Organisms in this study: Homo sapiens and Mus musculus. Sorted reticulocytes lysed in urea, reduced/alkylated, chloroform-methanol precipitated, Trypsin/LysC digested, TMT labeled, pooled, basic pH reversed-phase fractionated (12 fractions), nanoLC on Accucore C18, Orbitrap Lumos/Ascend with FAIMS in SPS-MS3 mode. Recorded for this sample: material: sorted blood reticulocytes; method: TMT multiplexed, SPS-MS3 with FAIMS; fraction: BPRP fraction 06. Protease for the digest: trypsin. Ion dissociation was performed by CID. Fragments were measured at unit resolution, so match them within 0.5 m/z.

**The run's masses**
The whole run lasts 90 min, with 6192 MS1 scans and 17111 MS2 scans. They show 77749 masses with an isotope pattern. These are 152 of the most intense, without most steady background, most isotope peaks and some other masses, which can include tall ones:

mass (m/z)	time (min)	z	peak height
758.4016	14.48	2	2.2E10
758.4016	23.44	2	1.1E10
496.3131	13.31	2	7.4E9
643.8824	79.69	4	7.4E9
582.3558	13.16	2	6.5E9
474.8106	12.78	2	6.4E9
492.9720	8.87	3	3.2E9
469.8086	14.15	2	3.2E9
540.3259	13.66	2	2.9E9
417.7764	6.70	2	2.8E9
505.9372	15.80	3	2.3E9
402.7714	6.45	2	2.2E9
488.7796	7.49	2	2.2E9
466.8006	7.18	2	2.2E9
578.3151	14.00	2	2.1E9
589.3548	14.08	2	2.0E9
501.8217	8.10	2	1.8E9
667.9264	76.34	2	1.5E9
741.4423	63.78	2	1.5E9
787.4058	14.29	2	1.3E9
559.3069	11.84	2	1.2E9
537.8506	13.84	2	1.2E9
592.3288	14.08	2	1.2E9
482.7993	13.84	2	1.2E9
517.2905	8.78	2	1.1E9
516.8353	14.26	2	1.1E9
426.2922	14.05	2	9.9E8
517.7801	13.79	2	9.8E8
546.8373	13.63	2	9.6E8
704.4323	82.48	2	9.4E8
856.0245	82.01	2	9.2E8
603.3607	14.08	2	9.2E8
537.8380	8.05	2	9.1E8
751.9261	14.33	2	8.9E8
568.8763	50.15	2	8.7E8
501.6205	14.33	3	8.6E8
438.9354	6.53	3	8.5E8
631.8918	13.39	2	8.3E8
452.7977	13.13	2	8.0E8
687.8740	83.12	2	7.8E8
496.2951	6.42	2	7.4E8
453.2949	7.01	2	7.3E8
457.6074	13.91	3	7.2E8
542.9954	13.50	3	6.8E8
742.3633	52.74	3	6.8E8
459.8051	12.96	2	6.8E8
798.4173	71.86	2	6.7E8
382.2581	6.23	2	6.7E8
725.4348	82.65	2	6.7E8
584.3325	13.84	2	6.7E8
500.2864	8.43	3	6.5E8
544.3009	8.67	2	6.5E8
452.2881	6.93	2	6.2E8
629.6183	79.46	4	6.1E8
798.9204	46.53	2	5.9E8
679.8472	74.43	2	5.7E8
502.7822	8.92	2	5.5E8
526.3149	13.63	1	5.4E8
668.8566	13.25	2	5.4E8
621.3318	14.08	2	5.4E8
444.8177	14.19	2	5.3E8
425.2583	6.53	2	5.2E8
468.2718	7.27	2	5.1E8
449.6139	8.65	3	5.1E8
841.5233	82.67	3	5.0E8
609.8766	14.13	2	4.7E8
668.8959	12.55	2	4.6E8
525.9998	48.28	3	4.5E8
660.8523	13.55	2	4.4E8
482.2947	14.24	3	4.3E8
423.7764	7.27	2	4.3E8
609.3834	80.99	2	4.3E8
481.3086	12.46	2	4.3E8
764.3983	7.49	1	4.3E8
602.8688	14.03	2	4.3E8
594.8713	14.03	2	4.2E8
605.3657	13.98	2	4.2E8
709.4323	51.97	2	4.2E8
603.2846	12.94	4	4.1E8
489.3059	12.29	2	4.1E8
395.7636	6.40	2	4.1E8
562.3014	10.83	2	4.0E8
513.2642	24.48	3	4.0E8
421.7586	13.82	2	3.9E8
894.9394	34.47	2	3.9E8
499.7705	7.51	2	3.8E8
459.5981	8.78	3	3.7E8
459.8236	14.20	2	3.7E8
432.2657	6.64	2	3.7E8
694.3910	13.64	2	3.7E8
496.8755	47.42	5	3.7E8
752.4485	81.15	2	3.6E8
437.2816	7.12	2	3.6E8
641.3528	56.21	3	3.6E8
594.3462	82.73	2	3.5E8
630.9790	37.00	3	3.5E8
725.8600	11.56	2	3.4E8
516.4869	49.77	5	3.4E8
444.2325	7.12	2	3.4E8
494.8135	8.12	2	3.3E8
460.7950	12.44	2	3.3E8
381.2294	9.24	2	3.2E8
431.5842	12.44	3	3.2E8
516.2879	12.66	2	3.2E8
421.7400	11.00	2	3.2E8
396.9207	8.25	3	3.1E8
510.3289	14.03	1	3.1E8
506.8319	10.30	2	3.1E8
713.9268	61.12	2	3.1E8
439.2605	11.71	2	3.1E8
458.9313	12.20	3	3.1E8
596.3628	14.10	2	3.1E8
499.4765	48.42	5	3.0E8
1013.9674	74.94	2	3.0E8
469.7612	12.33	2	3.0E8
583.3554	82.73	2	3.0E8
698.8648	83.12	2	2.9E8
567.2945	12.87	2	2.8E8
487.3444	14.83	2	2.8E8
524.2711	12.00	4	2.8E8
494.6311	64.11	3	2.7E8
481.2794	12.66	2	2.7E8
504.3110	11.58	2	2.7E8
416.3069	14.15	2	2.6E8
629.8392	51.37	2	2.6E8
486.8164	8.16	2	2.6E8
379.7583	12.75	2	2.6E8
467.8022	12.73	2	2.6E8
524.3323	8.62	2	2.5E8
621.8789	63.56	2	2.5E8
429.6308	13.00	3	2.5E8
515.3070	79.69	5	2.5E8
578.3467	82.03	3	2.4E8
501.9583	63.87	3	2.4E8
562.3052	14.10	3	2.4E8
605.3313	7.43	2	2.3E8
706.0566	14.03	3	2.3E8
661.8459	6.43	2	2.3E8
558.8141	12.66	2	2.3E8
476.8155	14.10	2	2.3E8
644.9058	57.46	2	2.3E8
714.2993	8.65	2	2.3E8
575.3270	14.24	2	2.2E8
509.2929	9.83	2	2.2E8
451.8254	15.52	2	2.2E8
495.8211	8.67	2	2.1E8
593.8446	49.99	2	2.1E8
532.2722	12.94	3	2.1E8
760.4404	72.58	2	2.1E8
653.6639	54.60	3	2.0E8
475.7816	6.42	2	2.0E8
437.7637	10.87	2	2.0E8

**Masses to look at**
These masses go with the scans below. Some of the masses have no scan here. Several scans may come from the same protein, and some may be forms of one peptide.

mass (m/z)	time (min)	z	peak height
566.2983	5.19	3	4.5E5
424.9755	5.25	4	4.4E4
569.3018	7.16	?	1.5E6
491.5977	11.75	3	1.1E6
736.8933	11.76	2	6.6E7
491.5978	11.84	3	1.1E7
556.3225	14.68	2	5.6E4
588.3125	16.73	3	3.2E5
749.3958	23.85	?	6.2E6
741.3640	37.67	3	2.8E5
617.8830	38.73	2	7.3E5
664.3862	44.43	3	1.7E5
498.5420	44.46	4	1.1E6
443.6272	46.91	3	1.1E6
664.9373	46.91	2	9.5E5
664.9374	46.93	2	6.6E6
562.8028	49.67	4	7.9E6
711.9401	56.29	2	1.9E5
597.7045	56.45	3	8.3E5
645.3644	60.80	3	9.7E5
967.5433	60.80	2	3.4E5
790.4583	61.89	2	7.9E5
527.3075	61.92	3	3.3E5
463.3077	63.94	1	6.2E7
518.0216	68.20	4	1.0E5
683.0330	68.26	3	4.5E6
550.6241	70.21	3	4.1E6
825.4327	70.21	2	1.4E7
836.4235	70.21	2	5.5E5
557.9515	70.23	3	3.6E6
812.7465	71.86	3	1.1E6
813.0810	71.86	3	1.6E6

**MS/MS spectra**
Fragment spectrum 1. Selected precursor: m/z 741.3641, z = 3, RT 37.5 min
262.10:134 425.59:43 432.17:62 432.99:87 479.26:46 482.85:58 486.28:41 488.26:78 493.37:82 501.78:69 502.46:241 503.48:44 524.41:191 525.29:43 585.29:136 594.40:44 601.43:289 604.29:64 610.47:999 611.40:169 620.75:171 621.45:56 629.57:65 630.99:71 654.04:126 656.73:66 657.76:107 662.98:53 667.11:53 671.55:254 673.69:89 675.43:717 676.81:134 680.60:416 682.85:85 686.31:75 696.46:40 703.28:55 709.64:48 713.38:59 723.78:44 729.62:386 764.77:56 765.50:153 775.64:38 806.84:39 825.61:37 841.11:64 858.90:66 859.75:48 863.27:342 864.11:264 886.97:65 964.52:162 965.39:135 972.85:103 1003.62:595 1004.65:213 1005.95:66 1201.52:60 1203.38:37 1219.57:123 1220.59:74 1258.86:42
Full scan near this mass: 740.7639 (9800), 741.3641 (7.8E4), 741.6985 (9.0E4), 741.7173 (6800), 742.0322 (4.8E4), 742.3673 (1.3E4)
Peptide candidates:
1. (tmt)-ASESAPSGSPSATPLEFDSR, 90%
Source protein: a variant or close relative of Eukaryotic translation initiation factor 4 gamma 3 (Eif4g3, Q80XI3)
Peaks accounted for: y2 at 262.10, y8 2+ at 482.85, b9 2+ at 502.46, y4 at 524.41, y4 isotope at 525.29, b11-H2O 2+ at 585.29, b11 2+ at 594.40, y11-H2O 2+ at 601.43, b4 at 604.29, y11 2+ at 610.47, b12-H2O 2+ at 620.75, y12 2+ at 654.04, b13-H2O 2+ at 671.55, b5 at 675.43, b13 2+ at 680.60, y15-H2O 2+ at 765.50, y7 at 863.27, y8 at 964.52, b9 at 1003.62, b9 isotope at 1004.65, y11 at 1219.57, y11 isotope at 1220.59

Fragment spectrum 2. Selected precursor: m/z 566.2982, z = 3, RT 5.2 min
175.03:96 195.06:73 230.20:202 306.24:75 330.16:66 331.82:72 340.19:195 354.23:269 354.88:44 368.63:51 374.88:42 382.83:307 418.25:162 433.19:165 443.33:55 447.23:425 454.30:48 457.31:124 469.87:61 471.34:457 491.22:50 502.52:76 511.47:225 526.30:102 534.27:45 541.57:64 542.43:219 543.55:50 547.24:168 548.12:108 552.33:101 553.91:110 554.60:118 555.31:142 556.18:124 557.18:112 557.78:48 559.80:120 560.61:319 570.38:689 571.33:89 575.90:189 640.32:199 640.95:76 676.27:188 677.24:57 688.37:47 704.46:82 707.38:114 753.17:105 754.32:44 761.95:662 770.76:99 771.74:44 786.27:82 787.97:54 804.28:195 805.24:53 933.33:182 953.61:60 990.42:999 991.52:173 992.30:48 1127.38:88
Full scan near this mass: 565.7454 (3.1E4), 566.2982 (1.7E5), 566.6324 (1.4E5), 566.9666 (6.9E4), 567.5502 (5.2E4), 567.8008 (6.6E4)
Peptide candidates:
1. (tmt)-KLVHGEQEEQDR, 90%
2. K(tmt)LVHGEQEEQDR, 10%
The doubt is over which residue is modified.
Source protein: Alpha-hemoglobin-stabilizing protein (Ahsp, Q9CY02)
Peaks accounted for (best match): y1 at 175.03, a1 at 330.16, b4 2+ at 354.23, b5 2+ at 382.83, y3 at 418.25, a2 at 443.33, b6 2+ at 447.23, b2-NH3 at 454.30, b2 at 471.34, b7 2+ at 511.47, a3 at 542.43, y4 at 547.24, b3-H2O at 552.33, y9-H2O 2+ at 555.31, p-H2O 3+ at 560.61, b3 at 570.38, b3 isotope at 571.33, b8 2+ at 575.90, b9 2+ at 640.32, y5 at 676.27, y5 isotope at 677.24, b10 2+ at 704.46, b4 at 707.38, b11 2+ at 761.95, y6 at 804.28, y6 isotope at 805.24, y7 at 933.33, y8 at 990.42, y8 isotope at 991.52, y9 at 1127.38

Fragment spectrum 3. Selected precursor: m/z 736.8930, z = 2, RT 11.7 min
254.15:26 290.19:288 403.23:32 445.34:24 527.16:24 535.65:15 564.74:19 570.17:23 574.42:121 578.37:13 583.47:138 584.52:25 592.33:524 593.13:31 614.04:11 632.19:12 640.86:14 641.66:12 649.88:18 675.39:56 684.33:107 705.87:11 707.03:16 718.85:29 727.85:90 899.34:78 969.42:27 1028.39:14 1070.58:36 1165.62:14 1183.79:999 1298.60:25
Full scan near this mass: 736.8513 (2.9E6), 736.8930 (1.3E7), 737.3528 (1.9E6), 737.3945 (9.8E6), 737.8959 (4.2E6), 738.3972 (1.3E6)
Peptide candidates:
1. SK(tmt)EPPSNTLPSS, 99%
Source protein: Alpha-hemoglobin-stabilizing protein (Ahsp, Q9CY02)
Peaks accounted for: y3 at 290.19, y4 at 403.23, b2 at 445.34, b3 at 574.42, b9-H2O 2+ at 583.47, b9 2+ at 592.33, b11 2+ or y11-H2O 2+ at 684.33, p-H2O 2+ at 727.85, y9 at 899.34, b7 at 969.42, b8 at 1070.58, b9-H2O at 1165.62, b9 at 1183.79

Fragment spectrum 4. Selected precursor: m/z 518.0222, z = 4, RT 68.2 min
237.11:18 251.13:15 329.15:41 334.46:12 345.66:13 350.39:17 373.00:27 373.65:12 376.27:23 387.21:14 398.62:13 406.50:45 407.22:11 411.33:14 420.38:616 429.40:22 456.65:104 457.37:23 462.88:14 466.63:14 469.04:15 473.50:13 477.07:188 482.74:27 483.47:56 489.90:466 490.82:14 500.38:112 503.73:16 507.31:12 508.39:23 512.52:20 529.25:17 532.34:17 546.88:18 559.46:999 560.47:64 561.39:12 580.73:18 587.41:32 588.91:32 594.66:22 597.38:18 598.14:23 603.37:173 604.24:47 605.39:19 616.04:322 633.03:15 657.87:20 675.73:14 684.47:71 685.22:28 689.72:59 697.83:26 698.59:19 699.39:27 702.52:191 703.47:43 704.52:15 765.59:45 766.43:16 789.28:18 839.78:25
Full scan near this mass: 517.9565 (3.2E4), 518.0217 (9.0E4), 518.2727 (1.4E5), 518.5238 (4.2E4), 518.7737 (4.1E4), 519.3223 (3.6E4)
Peptide candidates: unassigned

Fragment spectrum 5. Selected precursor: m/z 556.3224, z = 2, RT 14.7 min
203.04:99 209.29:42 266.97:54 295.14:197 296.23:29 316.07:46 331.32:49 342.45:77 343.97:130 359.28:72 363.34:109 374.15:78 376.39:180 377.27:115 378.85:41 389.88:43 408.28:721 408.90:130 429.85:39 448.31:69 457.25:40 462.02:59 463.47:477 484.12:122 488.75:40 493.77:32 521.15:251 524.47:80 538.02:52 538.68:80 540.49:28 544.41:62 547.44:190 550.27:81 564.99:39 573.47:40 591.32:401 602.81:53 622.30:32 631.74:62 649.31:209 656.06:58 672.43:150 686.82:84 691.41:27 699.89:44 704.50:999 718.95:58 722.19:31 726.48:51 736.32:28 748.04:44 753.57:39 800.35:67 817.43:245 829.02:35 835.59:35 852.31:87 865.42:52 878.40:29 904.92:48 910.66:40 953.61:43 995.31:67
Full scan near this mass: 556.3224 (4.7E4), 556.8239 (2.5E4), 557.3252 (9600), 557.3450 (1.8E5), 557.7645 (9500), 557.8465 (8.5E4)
Peptide candidates:
1. M(ox)FILQSK(tmt), 50%
2. M(ox)FLIQSK(tmt), 50%
I/L variants: identical fragment masses.
Source protein: Prefoldin subunit 1 (Pfdn1, Q9CWM4) (or a close relative)
Peaks accounted for (best match): b2 at 295.14, y4-H2O 2+ at 343.97, y1-NH3 at 359.28, y1 at 376.39, b3 at 408.28, y2 at 463.47, b4 at 521.15, p-H2O 2+ at 547.44, y3-H2O at 573.47, y3 at 591.32, b5 at 649.31, y4 at 704.50, b6 at 736.32, y5 at 817.43

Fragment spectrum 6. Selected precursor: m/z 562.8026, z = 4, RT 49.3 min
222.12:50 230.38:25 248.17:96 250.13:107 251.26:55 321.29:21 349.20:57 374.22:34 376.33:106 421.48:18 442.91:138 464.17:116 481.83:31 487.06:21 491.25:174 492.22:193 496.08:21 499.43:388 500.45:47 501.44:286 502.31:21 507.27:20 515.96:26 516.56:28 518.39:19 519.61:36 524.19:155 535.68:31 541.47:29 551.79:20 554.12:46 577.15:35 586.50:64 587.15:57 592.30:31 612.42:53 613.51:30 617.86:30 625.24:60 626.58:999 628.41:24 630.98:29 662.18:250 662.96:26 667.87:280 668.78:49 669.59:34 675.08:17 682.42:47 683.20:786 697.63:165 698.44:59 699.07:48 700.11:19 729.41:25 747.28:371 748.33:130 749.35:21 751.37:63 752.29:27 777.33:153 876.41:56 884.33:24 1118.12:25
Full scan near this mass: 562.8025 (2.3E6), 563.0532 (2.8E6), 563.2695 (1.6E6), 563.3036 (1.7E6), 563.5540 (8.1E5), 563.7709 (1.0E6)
Peptide candidates: no peptide assigned

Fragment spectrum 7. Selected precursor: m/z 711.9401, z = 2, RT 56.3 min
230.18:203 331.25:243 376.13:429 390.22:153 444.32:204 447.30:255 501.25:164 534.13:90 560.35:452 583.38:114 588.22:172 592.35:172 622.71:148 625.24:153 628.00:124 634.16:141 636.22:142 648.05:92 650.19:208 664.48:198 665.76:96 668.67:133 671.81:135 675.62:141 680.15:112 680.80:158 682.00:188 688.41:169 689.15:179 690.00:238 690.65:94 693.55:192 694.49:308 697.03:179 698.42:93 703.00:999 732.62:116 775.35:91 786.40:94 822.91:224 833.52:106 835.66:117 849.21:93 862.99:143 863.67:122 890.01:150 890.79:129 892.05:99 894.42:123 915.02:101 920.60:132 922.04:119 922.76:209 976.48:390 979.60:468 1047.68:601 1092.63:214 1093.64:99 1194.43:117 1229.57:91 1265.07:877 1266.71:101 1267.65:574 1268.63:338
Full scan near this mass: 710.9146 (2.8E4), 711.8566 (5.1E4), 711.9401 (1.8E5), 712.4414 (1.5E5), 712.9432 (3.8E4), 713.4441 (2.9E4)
Peptide candidates:
1. (tmt)-TLGSQFLAK(tmt), 99%
Source protein: Alpha-hemoglobin-stabilizing protein (Ahsp, Q9CY02)
Peaks accounted for: b1 at 331.25, y1 at 376.13, b2 at 444.32, y2 at 447.30, b3 at 501.25, y3 at 560.35, b4 at 588.22, a5 at 688.41, b5-H2O at 698.42, p-H2O 2+ at 703.00, y5 at 835.66, b7 at 976.48, y7 at 979.60, b8 at 1047.68, y8 at 1092.63, y8 isotope at 1093.64

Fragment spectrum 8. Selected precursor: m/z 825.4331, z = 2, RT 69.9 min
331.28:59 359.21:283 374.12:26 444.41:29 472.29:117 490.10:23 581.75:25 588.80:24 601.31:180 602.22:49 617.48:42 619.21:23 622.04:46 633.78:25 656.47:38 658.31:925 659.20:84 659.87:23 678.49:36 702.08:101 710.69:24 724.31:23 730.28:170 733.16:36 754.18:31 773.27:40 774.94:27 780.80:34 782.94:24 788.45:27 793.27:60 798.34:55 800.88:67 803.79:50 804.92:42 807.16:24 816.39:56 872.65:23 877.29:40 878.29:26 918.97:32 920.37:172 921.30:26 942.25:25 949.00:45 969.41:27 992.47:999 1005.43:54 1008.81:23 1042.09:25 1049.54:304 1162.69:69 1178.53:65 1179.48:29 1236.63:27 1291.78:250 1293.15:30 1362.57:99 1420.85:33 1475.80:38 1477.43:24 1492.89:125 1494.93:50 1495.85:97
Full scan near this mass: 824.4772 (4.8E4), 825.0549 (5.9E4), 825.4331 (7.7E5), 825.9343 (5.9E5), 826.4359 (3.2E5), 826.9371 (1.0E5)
Peptide candidates:
1. (tmt)-EIEEFDGLEALR, 99%
Source protein: Ran GTPase-activating protein 1 (Rangap1, P46061)
Peaks accounted for: a1 at 331.28, b1 or y3 at 359.21, a2 at 444.41, b2 at 472.29, y5 or b3 at 601.31, y6 at 658.31, y6 isotope at 659.20, b4 at 730.28, p-H2O 2+ at 816.39, b5 at 877.29, b5 isotope at 878.29, y8 at 920.37, y8 isotope at 921.30, b6 at 992.47, y9 at 1049.54, b8 at 1162.69, y10 at 1178.53, y10 isotope at 1179.48, y11 at 1291.78, b10 at 1362.57, b11 at 1475.80

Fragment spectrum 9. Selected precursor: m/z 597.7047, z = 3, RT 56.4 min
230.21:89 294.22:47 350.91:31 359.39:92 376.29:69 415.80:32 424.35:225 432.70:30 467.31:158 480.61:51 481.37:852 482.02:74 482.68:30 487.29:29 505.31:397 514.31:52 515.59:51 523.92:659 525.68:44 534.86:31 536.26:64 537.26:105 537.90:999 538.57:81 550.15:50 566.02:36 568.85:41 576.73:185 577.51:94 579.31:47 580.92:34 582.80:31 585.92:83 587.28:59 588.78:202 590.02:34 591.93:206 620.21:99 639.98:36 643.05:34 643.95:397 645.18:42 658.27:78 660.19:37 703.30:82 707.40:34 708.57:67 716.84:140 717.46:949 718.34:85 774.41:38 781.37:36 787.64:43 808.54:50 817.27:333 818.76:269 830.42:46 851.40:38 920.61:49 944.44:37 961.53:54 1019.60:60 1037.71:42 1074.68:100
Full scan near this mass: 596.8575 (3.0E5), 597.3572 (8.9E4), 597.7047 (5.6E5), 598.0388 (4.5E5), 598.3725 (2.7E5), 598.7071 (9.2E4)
Peptide candidates:
1. (tmt)-K(tmt)IFNIPDEK(tmt), 99%
Source protein: Ubiquitin carboxyl-terminal hydrolase 15 (Usp15, Q8R5H1)
Peaks accounted for: y4 2+ at 359.39, y1 at 376.29, y5 2+ at 415.80, b3 2+ at 424.35, b4 2+ at 481.37, y2-H2O at 487.29, y2 at 505.31, b5 2+ at 537.90, b1 at 587.28, p-H2O 3+ at 591.93, y3 at 620.21, b7 2+ at 643.95, b8 2+ at 708.57, y4 at 717.46, y4 isotope at 718.34, y6 at 944.44, b4 at 961.53, b5 at 1074.68

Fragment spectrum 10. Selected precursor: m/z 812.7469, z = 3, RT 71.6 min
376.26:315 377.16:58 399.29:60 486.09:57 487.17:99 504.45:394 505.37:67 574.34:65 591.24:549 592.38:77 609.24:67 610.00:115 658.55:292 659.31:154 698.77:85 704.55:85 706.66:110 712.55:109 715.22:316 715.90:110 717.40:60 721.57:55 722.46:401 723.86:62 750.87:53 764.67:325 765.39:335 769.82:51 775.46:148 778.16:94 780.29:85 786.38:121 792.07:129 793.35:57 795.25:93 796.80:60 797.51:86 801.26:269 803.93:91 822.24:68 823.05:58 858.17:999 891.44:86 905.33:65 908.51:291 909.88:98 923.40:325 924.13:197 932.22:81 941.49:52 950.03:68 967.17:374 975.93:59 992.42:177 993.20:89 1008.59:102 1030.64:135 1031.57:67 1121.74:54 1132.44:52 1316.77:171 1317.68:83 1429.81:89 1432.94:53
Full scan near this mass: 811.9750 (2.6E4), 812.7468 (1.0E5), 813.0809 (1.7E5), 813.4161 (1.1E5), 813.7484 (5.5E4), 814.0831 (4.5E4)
Peptide candidates:
1. (tmt)-EANNC(cam)SSPAGVLVDAMSQK(tmt), 99%
Source protein: Signal transducer and activator of transcription 5A (Stat5a, P42230)
Peaks accounted for: y1 at 376.26, y1 isotope at 377.16, y2 at 504.45, y2 isotope at 505.37, y3-NH3 at 574.34, y3 at 591.24, y3 isotope at 592.38, b10 2+ at 609.24, b4 at 658.55, y4-H2O at 704.55, b12-H2O 2+ at 706.66, b12 2+ at 715.22, y4 at 722.46, b13 2+ at 764.67, y5-H2O at 775.46, y5 at 793.35, y14-H2O 2+ or b5-NH3 at 801.26, b15 2+ at 858.17, y6-NH3 at 891.44, b6 at 905.33, y6 at 908.51, b16 2+ at 923.40, b17 2+ at 967.17, b7 at 992.42, b11 at 1316.77, b11 isotope at 1317.68, b12 at 1429.81

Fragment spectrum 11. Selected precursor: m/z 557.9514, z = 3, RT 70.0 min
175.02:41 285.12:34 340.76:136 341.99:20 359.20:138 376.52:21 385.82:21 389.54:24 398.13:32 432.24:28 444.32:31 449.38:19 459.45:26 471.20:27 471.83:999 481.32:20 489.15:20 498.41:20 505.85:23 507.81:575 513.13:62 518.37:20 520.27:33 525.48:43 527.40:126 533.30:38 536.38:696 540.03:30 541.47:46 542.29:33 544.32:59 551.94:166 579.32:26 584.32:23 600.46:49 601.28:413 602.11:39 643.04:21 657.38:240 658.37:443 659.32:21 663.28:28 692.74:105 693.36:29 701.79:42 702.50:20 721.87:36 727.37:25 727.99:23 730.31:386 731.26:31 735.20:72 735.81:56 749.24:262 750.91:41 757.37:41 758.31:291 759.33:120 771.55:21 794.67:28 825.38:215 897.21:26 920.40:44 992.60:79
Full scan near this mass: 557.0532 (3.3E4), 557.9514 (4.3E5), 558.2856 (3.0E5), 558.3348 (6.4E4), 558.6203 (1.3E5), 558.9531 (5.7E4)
Peptide candidates:
1. (tmt)-EIEEFDGLEALR and a sodium ion in place of a proton (+21.982 Da), position not fixed by the fragments, 90%
Source protein: Ran GTPase-activating protein 1 (Rangap1, P46061)
Peaks accounted for: y1 at 175.02, y3 or b1 at 359.20, y7 2+ at 398.13, a2 at 444.32, y4-NH3 at 471.20, y8 2+ at 471.83, b6 2+ at 507.81, b7-H2O 2+ or y9-H2O 2+ at 527.40, y9 2+ or b7 2+ at 536.38, p-H2O 3+ at 551.94, y5 or b3 at 601.28, y11 2+ or b9 2+ at 657.38, y6 at 658.37, y6 isotope at 659.32, b10 2+ at 692.74, b4 at 730.31, b4 isotope at 731.26, b11 2+ at 749.24

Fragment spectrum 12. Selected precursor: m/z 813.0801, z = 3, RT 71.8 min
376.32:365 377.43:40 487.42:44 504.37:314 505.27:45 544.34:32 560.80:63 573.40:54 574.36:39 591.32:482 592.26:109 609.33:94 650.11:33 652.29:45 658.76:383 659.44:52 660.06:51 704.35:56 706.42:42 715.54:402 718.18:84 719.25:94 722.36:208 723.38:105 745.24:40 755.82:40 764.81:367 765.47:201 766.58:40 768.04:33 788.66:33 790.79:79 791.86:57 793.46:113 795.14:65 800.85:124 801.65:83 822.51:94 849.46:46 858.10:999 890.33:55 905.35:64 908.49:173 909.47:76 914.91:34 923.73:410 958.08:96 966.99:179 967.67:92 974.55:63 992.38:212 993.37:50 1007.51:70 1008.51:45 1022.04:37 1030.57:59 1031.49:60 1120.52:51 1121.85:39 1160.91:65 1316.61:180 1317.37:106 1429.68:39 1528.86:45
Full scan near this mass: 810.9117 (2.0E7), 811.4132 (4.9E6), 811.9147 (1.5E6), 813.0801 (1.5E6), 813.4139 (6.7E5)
Peptide candidates:
1. (tmt)-EANNC(cam)SSPAGVLVDAMSQK(tmt) via the M+1 peak, 99%
Source protein: Signal transducer and activator of transcription 5A (Stat5a, P42230)
Peaks accounted for: y1 at 376.32, y1 isotope at 377.43, y2-NH3 at 487.42, y2 at 504.37, y2 isotope at 505.27, b3 at 544.34, y8 2+ at 560.80, y3-H2O at 573.40, y3 at 591.32, y3 isotope at 592.26, b10 2+ at 609.33, b11 2+ at 658.76, y4-H2O at 704.35, b12-H2O 2+ at 706.42, b12 2+ at 715.54, y4 at 722.36, y4 isotope at 723.38, b13 2+ at 764.81, y5 at 793.46, y14-H2O 2+ at 800.85, b14 2+ at 822.51, b15 2+ at 858.10, b6 at 905.35, y6 at 908.49, y6 isotope at 909.47, b16 2+ at 923.73, b17-H2O 2+ at 958.08, b17 2+ at 966.99, b7 at 992.38, b7 isotope at 993.37, y7 at 1007.51, y7 isotope at 1008.51, b18-H2O 2+ at 1022.04, y8 at 1120.52, b11 at 1316.61, b12 at 1429.68, b13 at 1528.86

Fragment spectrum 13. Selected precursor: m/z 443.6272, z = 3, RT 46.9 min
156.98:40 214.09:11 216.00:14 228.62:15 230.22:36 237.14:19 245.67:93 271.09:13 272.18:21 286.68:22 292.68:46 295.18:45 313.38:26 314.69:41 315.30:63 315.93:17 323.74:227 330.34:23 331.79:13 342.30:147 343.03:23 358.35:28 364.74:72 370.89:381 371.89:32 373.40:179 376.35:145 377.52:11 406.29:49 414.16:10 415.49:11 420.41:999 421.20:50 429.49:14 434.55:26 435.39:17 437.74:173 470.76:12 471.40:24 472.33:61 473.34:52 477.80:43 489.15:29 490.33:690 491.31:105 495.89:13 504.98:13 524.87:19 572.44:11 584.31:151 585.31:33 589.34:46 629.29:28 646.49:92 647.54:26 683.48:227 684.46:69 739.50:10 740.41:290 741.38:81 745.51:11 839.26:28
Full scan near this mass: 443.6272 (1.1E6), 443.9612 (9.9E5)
Peptide candidates:
1. (tmt)-QLIVGVNK(tmt), 98%
Source protein: Elongation factor 1-alpha 1 (Eef1a1, P10126) (or a close relative)
Peaks accounted for: y2 2+ at 245.67, y4 2+ at 323.74, a1 at 330.34, b4 2+ at 342.30, b5 2+ at 370.89, y5 2+ at 373.40, y1 at 376.35, y1 isotope at 377.52, b6 2+ at 420.41, p-H2O 3+ at 437.74, b2 at 471.40, y2-H2O at 472.33, y2 at 490.33, y2 isotope at 491.31, b3 at 584.31, b3 isotope at 585.31, y3 at 589.34, y4 at 646.49, y4 isotope at 647.54, b4 at 683.48, b4 isotope at 684.46, b5 at 740.41, b5 isotope at 741.38

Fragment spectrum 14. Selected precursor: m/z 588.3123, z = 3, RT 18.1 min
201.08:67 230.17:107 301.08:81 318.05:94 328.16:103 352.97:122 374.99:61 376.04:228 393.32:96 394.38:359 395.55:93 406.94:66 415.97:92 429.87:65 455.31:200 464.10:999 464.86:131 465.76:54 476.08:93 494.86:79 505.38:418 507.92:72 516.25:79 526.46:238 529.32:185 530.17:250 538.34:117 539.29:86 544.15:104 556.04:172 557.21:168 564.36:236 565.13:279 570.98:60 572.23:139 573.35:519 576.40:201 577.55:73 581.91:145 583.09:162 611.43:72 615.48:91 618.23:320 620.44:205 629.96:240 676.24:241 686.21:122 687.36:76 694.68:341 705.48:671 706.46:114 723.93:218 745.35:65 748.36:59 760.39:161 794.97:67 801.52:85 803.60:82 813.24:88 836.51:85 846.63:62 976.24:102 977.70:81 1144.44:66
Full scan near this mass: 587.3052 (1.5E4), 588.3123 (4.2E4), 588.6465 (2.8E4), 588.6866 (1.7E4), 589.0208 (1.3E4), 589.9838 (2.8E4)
Peptide candidates:
1. (tmt)-VMTDHNMSLEK(tmt), 98%
Source protein: RB1-inducible coiled-coil protein 1 (Rb1cc1, Q9ESK9)
Peaks accounted for: a1 at 301.08, y1 at 376.04, b5 2+ at 406.94, b6-H2O 2+ at 455.31, b6 2+ at 464.10, y6 2+ at 476.08, y2 at 505.38, b7 2+ at 530.17, y7 2+ at 544.15, b8-H2O 2+ at 564.36, b8 2+ at 573.35, y3 at 618.23, b9 2+ at 629.96, b4 at 676.24, b10 2+ at 694.68, y4 at 705.48, y4 isotope at 706.46, b5 at 813.24, y5 at 836.51

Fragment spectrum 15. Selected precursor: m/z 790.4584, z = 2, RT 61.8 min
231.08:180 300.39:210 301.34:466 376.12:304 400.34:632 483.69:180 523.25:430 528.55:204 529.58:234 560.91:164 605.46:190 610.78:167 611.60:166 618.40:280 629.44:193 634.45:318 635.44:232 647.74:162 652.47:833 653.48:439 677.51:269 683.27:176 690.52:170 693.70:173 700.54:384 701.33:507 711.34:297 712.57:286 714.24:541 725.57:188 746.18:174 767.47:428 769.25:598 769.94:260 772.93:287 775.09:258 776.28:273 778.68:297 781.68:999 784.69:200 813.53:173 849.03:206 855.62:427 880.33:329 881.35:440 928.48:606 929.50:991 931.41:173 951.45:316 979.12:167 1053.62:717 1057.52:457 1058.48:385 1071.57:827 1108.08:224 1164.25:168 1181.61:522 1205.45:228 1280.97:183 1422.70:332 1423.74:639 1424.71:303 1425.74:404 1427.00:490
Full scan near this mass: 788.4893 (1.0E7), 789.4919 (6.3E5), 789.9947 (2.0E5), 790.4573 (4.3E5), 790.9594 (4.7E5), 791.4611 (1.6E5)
Peptide candidates:
1. (tmt)-AVQTALDEFK(tmt), 99%
Source protein: RB1-inducible coiled-coil protein 1 (Rb1cc1, Q9ESK9)
Peaks accounted for: b1 at 301.34, y1 at 376.12, b2 at 400.34, y2 at 523.25, b3 at 528.55, b4 at 629.44, y3 at 652.47, y3 isotope at 653.48, b5 at 700.54, y4 at 767.47, p-H2O 2+ at 781.68, b6 at 813.53, y5 at 880.33, b7 at 928.48, y6 at 951.45, b8 at 1057.52, b8 isotope at 1058.48

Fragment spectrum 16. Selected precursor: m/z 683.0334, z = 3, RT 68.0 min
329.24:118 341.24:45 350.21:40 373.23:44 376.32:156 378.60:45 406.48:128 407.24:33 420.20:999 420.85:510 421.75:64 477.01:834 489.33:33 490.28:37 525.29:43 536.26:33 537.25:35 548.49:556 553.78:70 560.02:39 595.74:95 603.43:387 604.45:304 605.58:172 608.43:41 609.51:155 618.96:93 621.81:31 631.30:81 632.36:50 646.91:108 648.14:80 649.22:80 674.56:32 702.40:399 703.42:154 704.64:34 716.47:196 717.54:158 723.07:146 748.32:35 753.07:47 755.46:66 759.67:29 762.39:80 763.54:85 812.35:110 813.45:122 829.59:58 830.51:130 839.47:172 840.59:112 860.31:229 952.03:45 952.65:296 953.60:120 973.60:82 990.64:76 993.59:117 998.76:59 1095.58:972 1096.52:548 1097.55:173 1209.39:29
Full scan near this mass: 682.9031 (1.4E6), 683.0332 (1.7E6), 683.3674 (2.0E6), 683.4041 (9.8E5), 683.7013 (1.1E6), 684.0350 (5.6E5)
Peptide candidates:
1. (tmt)-MLEVHIPSVGPEAEGPR, 95%
Source protein: Sorting nexin 22 (Snx22, Q8C084)
Peaks accounted for: y3 at 329.24, b5 2+ at 420.20, b6 2+ at 477.01, y11 2+ at 548.49, b8-H2O 2+ at 560.02, b3 at 603.43, b9-H2O 2+ at 609.51, b10 2+ at 646.91, b4 at 702.40, b4 isotope at 703.42, y14 2+ at 723.07, y7 at 755.46, y8 at 812.35, b5 at 839.47, b5 isotope at 840.59, b14 2+ at 860.31, b6 at 952.65, b6 isotope at 953.60, y11 at 1095.58, y11 isotope at 1096.52

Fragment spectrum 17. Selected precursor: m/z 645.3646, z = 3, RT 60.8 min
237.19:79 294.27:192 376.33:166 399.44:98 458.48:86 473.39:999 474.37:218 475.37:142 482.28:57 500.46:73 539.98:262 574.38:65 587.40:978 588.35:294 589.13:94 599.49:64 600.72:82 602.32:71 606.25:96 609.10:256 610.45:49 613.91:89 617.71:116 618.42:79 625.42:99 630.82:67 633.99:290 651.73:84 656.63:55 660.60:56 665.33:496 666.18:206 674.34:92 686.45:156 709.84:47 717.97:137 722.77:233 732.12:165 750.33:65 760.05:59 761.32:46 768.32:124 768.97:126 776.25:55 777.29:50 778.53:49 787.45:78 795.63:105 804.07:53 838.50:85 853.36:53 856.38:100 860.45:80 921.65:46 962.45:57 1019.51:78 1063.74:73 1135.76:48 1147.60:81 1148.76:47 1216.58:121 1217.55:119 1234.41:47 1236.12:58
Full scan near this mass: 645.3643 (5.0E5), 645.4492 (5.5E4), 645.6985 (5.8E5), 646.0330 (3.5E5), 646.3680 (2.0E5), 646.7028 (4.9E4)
Peptide candidates:
1. ITLATGEGLYQSINPK(tmt), 99%
Source protein: Rieske domain-containing protein (Rfesd, Q8K2P6)
Peaks accounted for: y2 2+ at 237.19, y3 2+ at 294.27, y1 at 376.33, b4 at 399.44, y6 2+ at 458.48, y2 at 473.39, y2 isotope at 474.37, b5-H2O at 482.28, b5 at 500.46, y7 2+ at 539.98, b11 2+ at 574.38, y3 at 587.40, y3 isotope at 588.35, b12-H2O 2+ at 609.10, b13-H2O 2+ at 665.33, b13 2+ at 674.34, b7 at 686.45, y11 2+ at 717.97, y12 2+ at 768.32, y5 at 787.45, y13 2+ at 804.07, b9-H2O at 838.50, y14 2+ at 860.45, b10 at 1019.51, b11 at 1147.60, b11 isotope at 1148.76

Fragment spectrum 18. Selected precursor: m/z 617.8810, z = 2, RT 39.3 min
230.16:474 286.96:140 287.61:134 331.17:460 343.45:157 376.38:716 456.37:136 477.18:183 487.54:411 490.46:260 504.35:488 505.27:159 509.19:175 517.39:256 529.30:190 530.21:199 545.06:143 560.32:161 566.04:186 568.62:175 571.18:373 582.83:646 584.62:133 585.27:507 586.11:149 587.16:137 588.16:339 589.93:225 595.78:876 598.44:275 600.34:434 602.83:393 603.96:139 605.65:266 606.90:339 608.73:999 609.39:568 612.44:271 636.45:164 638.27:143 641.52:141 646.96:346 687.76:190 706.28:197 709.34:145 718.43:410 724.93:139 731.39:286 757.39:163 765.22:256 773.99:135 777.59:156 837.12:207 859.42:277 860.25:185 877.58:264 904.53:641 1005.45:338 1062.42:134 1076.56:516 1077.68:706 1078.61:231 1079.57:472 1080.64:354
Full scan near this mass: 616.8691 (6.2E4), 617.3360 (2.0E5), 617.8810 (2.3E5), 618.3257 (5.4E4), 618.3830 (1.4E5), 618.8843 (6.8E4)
Peptide candidates: no reliable match

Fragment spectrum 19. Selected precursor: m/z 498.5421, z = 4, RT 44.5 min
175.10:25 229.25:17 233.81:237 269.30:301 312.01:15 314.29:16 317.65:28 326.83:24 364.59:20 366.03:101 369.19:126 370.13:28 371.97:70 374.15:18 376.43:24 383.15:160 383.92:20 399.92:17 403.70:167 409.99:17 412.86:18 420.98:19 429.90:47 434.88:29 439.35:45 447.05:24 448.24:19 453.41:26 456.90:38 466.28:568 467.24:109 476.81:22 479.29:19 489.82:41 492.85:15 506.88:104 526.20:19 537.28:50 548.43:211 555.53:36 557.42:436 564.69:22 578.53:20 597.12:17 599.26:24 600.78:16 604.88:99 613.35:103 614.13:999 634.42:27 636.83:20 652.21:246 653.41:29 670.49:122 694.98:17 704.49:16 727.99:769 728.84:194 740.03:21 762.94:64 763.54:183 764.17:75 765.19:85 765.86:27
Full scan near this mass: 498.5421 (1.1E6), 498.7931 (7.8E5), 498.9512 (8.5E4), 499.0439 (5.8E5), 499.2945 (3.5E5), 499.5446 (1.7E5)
Peptide candidates:
1. (tmt)-K(tmt)YYVTIIDAPGHR, 99%
Source protein: Elongation factor 1-alpha 1 (Eef1a1, P10126) (or a close relative)
Peaks accounted for: y1 at 175.10, y4 2+ at 233.81, y5 2+ at 269.30, y6 2+ at 326.83, y3 at 369.19, y3 isotope at 370.13, y7 2+ at 383.15, y4 at 466.28, y4 isotope at 467.24, b4 2+ at 506.88, y5 at 537.28, b5 2+ at 557.42, b6-H2O 2+ at 604.88, b6 2+ at 614.13, y6 at 652.21, y6 isotope at 653.41, b7 2+ at 670.49, b8 2+ at 727.99, b9 2+ at 763.54

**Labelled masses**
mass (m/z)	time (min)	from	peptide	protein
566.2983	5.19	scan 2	(tmt)-KLVHGEQEEQDR (site uncertain)	Ahsp
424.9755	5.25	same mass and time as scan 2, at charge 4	(tmt)-KLVHGEQEEQDR (site uncertain)	Ahsp
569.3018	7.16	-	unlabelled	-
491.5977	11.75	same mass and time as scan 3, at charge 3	SK(tmt)EPPSNTLPSS	Ahsp
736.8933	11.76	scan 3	SK(tmt)EPPSNTLPSS	Ahsp
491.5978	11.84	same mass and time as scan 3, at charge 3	SK(tmt)EPPSNTLPSS	Ahsp
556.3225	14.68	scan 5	M(ox)FILQSK(tmt) (I or L uncertain)	Pfdn1 (or a close relative)
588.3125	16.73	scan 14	(tmt)-VMTDHNMSLEK(tmt)	Rb1cc1
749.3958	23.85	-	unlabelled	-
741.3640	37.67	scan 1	(tmt)-ASESAPSGSPSATPLEFDSR	a variant or close relative of Eif4g3
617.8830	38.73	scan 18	unlabelled	-
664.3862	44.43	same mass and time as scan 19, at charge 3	(tmt)-K(tmt)YYVTIIDAPGHR	Eef1a1 (or a close relative)
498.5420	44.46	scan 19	(tmt)-K(tmt)YYVTIIDAPGHR	Eef1a1 (or a close relative)
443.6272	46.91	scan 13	(tmt)-QLIVGVNK(tmt)	Eef1a1 (or a close relative)
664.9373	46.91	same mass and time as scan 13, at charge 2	(tmt)-QLIVGVNK(tmt)	Eef1a1 (or a close relative)
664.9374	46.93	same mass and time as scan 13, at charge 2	(tmt)-QLIVGVNK(tmt)	Eef1a1 (or a close relative)
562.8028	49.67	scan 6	unlabelled	-
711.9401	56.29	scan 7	(tmt)-TLGSQFLAK(tmt)	Ahsp
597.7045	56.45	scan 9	(tmt)-K(tmt)IFNIPDEK(tmt)	Usp15
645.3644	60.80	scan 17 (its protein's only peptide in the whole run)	ITLATGEGLYQSINPK(tmt)	Rfesd (rests on one peptide)
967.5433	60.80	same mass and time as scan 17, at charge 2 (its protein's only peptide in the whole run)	ITLATGEGLYQSINPK(tmt)	Rfesd (rests on one peptide)
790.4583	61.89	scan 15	(tmt)-AVQTALDEFK(tmt)	Rb1cc1
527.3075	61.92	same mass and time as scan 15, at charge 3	(tmt)-AVQTALDEFK(tmt)	Rb1cc1
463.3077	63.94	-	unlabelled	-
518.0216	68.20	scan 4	unlabelled	-
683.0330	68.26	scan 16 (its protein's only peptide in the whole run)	(tmt)-MLEVHIPSVGPEAEGPR	Snx22 (rests on one peptide)
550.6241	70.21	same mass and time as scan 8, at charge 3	(tmt)-EIEEFDGLEALR	Rangap1
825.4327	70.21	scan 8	(tmt)-EIEEFDGLEALR	Rangap1
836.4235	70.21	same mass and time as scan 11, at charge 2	(tmt)-EIEEFDGLEALR plus a sodium ion in place of a proton (+21.982 Da), site not determined	Rangap1
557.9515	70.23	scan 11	(tmt)-EIEEFDGLEALR + a sodium ion in place of a proton (+21.982 Da) (site open)	Rangap1
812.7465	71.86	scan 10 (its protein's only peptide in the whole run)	(tmt)-EANNC(cam)SSPAGVLVDAMSQK(tmt)	Stat5a (rests on one peptide)
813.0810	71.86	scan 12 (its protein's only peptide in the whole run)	(tmt)-EANNC(cam)SSPAGVLVDAMSQK(tmt) via the M+1 peak	Stat5a (rests on one peptide)

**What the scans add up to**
- Scans 2, 3 and 7: 3 peptides of Alpha-hemoglobin-stabilizing protein (Ahsp, Q9CY02). These scans cover residues 54-65, 76-84 and 91-102 of its 102 residues.
- Scans 13 and 19: 2 peptides of Elongation factor 1-alpha 1 (Eef1a1, P10126). These scans cover residues 84-96 and 147-154 of its 462 residues. Each could also come from a close relative.
- Scans 14 and 15: 2 peptides of RB1-inducible coiled-coil protein 1 (Rb1cc1, Q9ESK9). These scans cover residues 1002-1012 and 1237-1246 of its 1588 residues.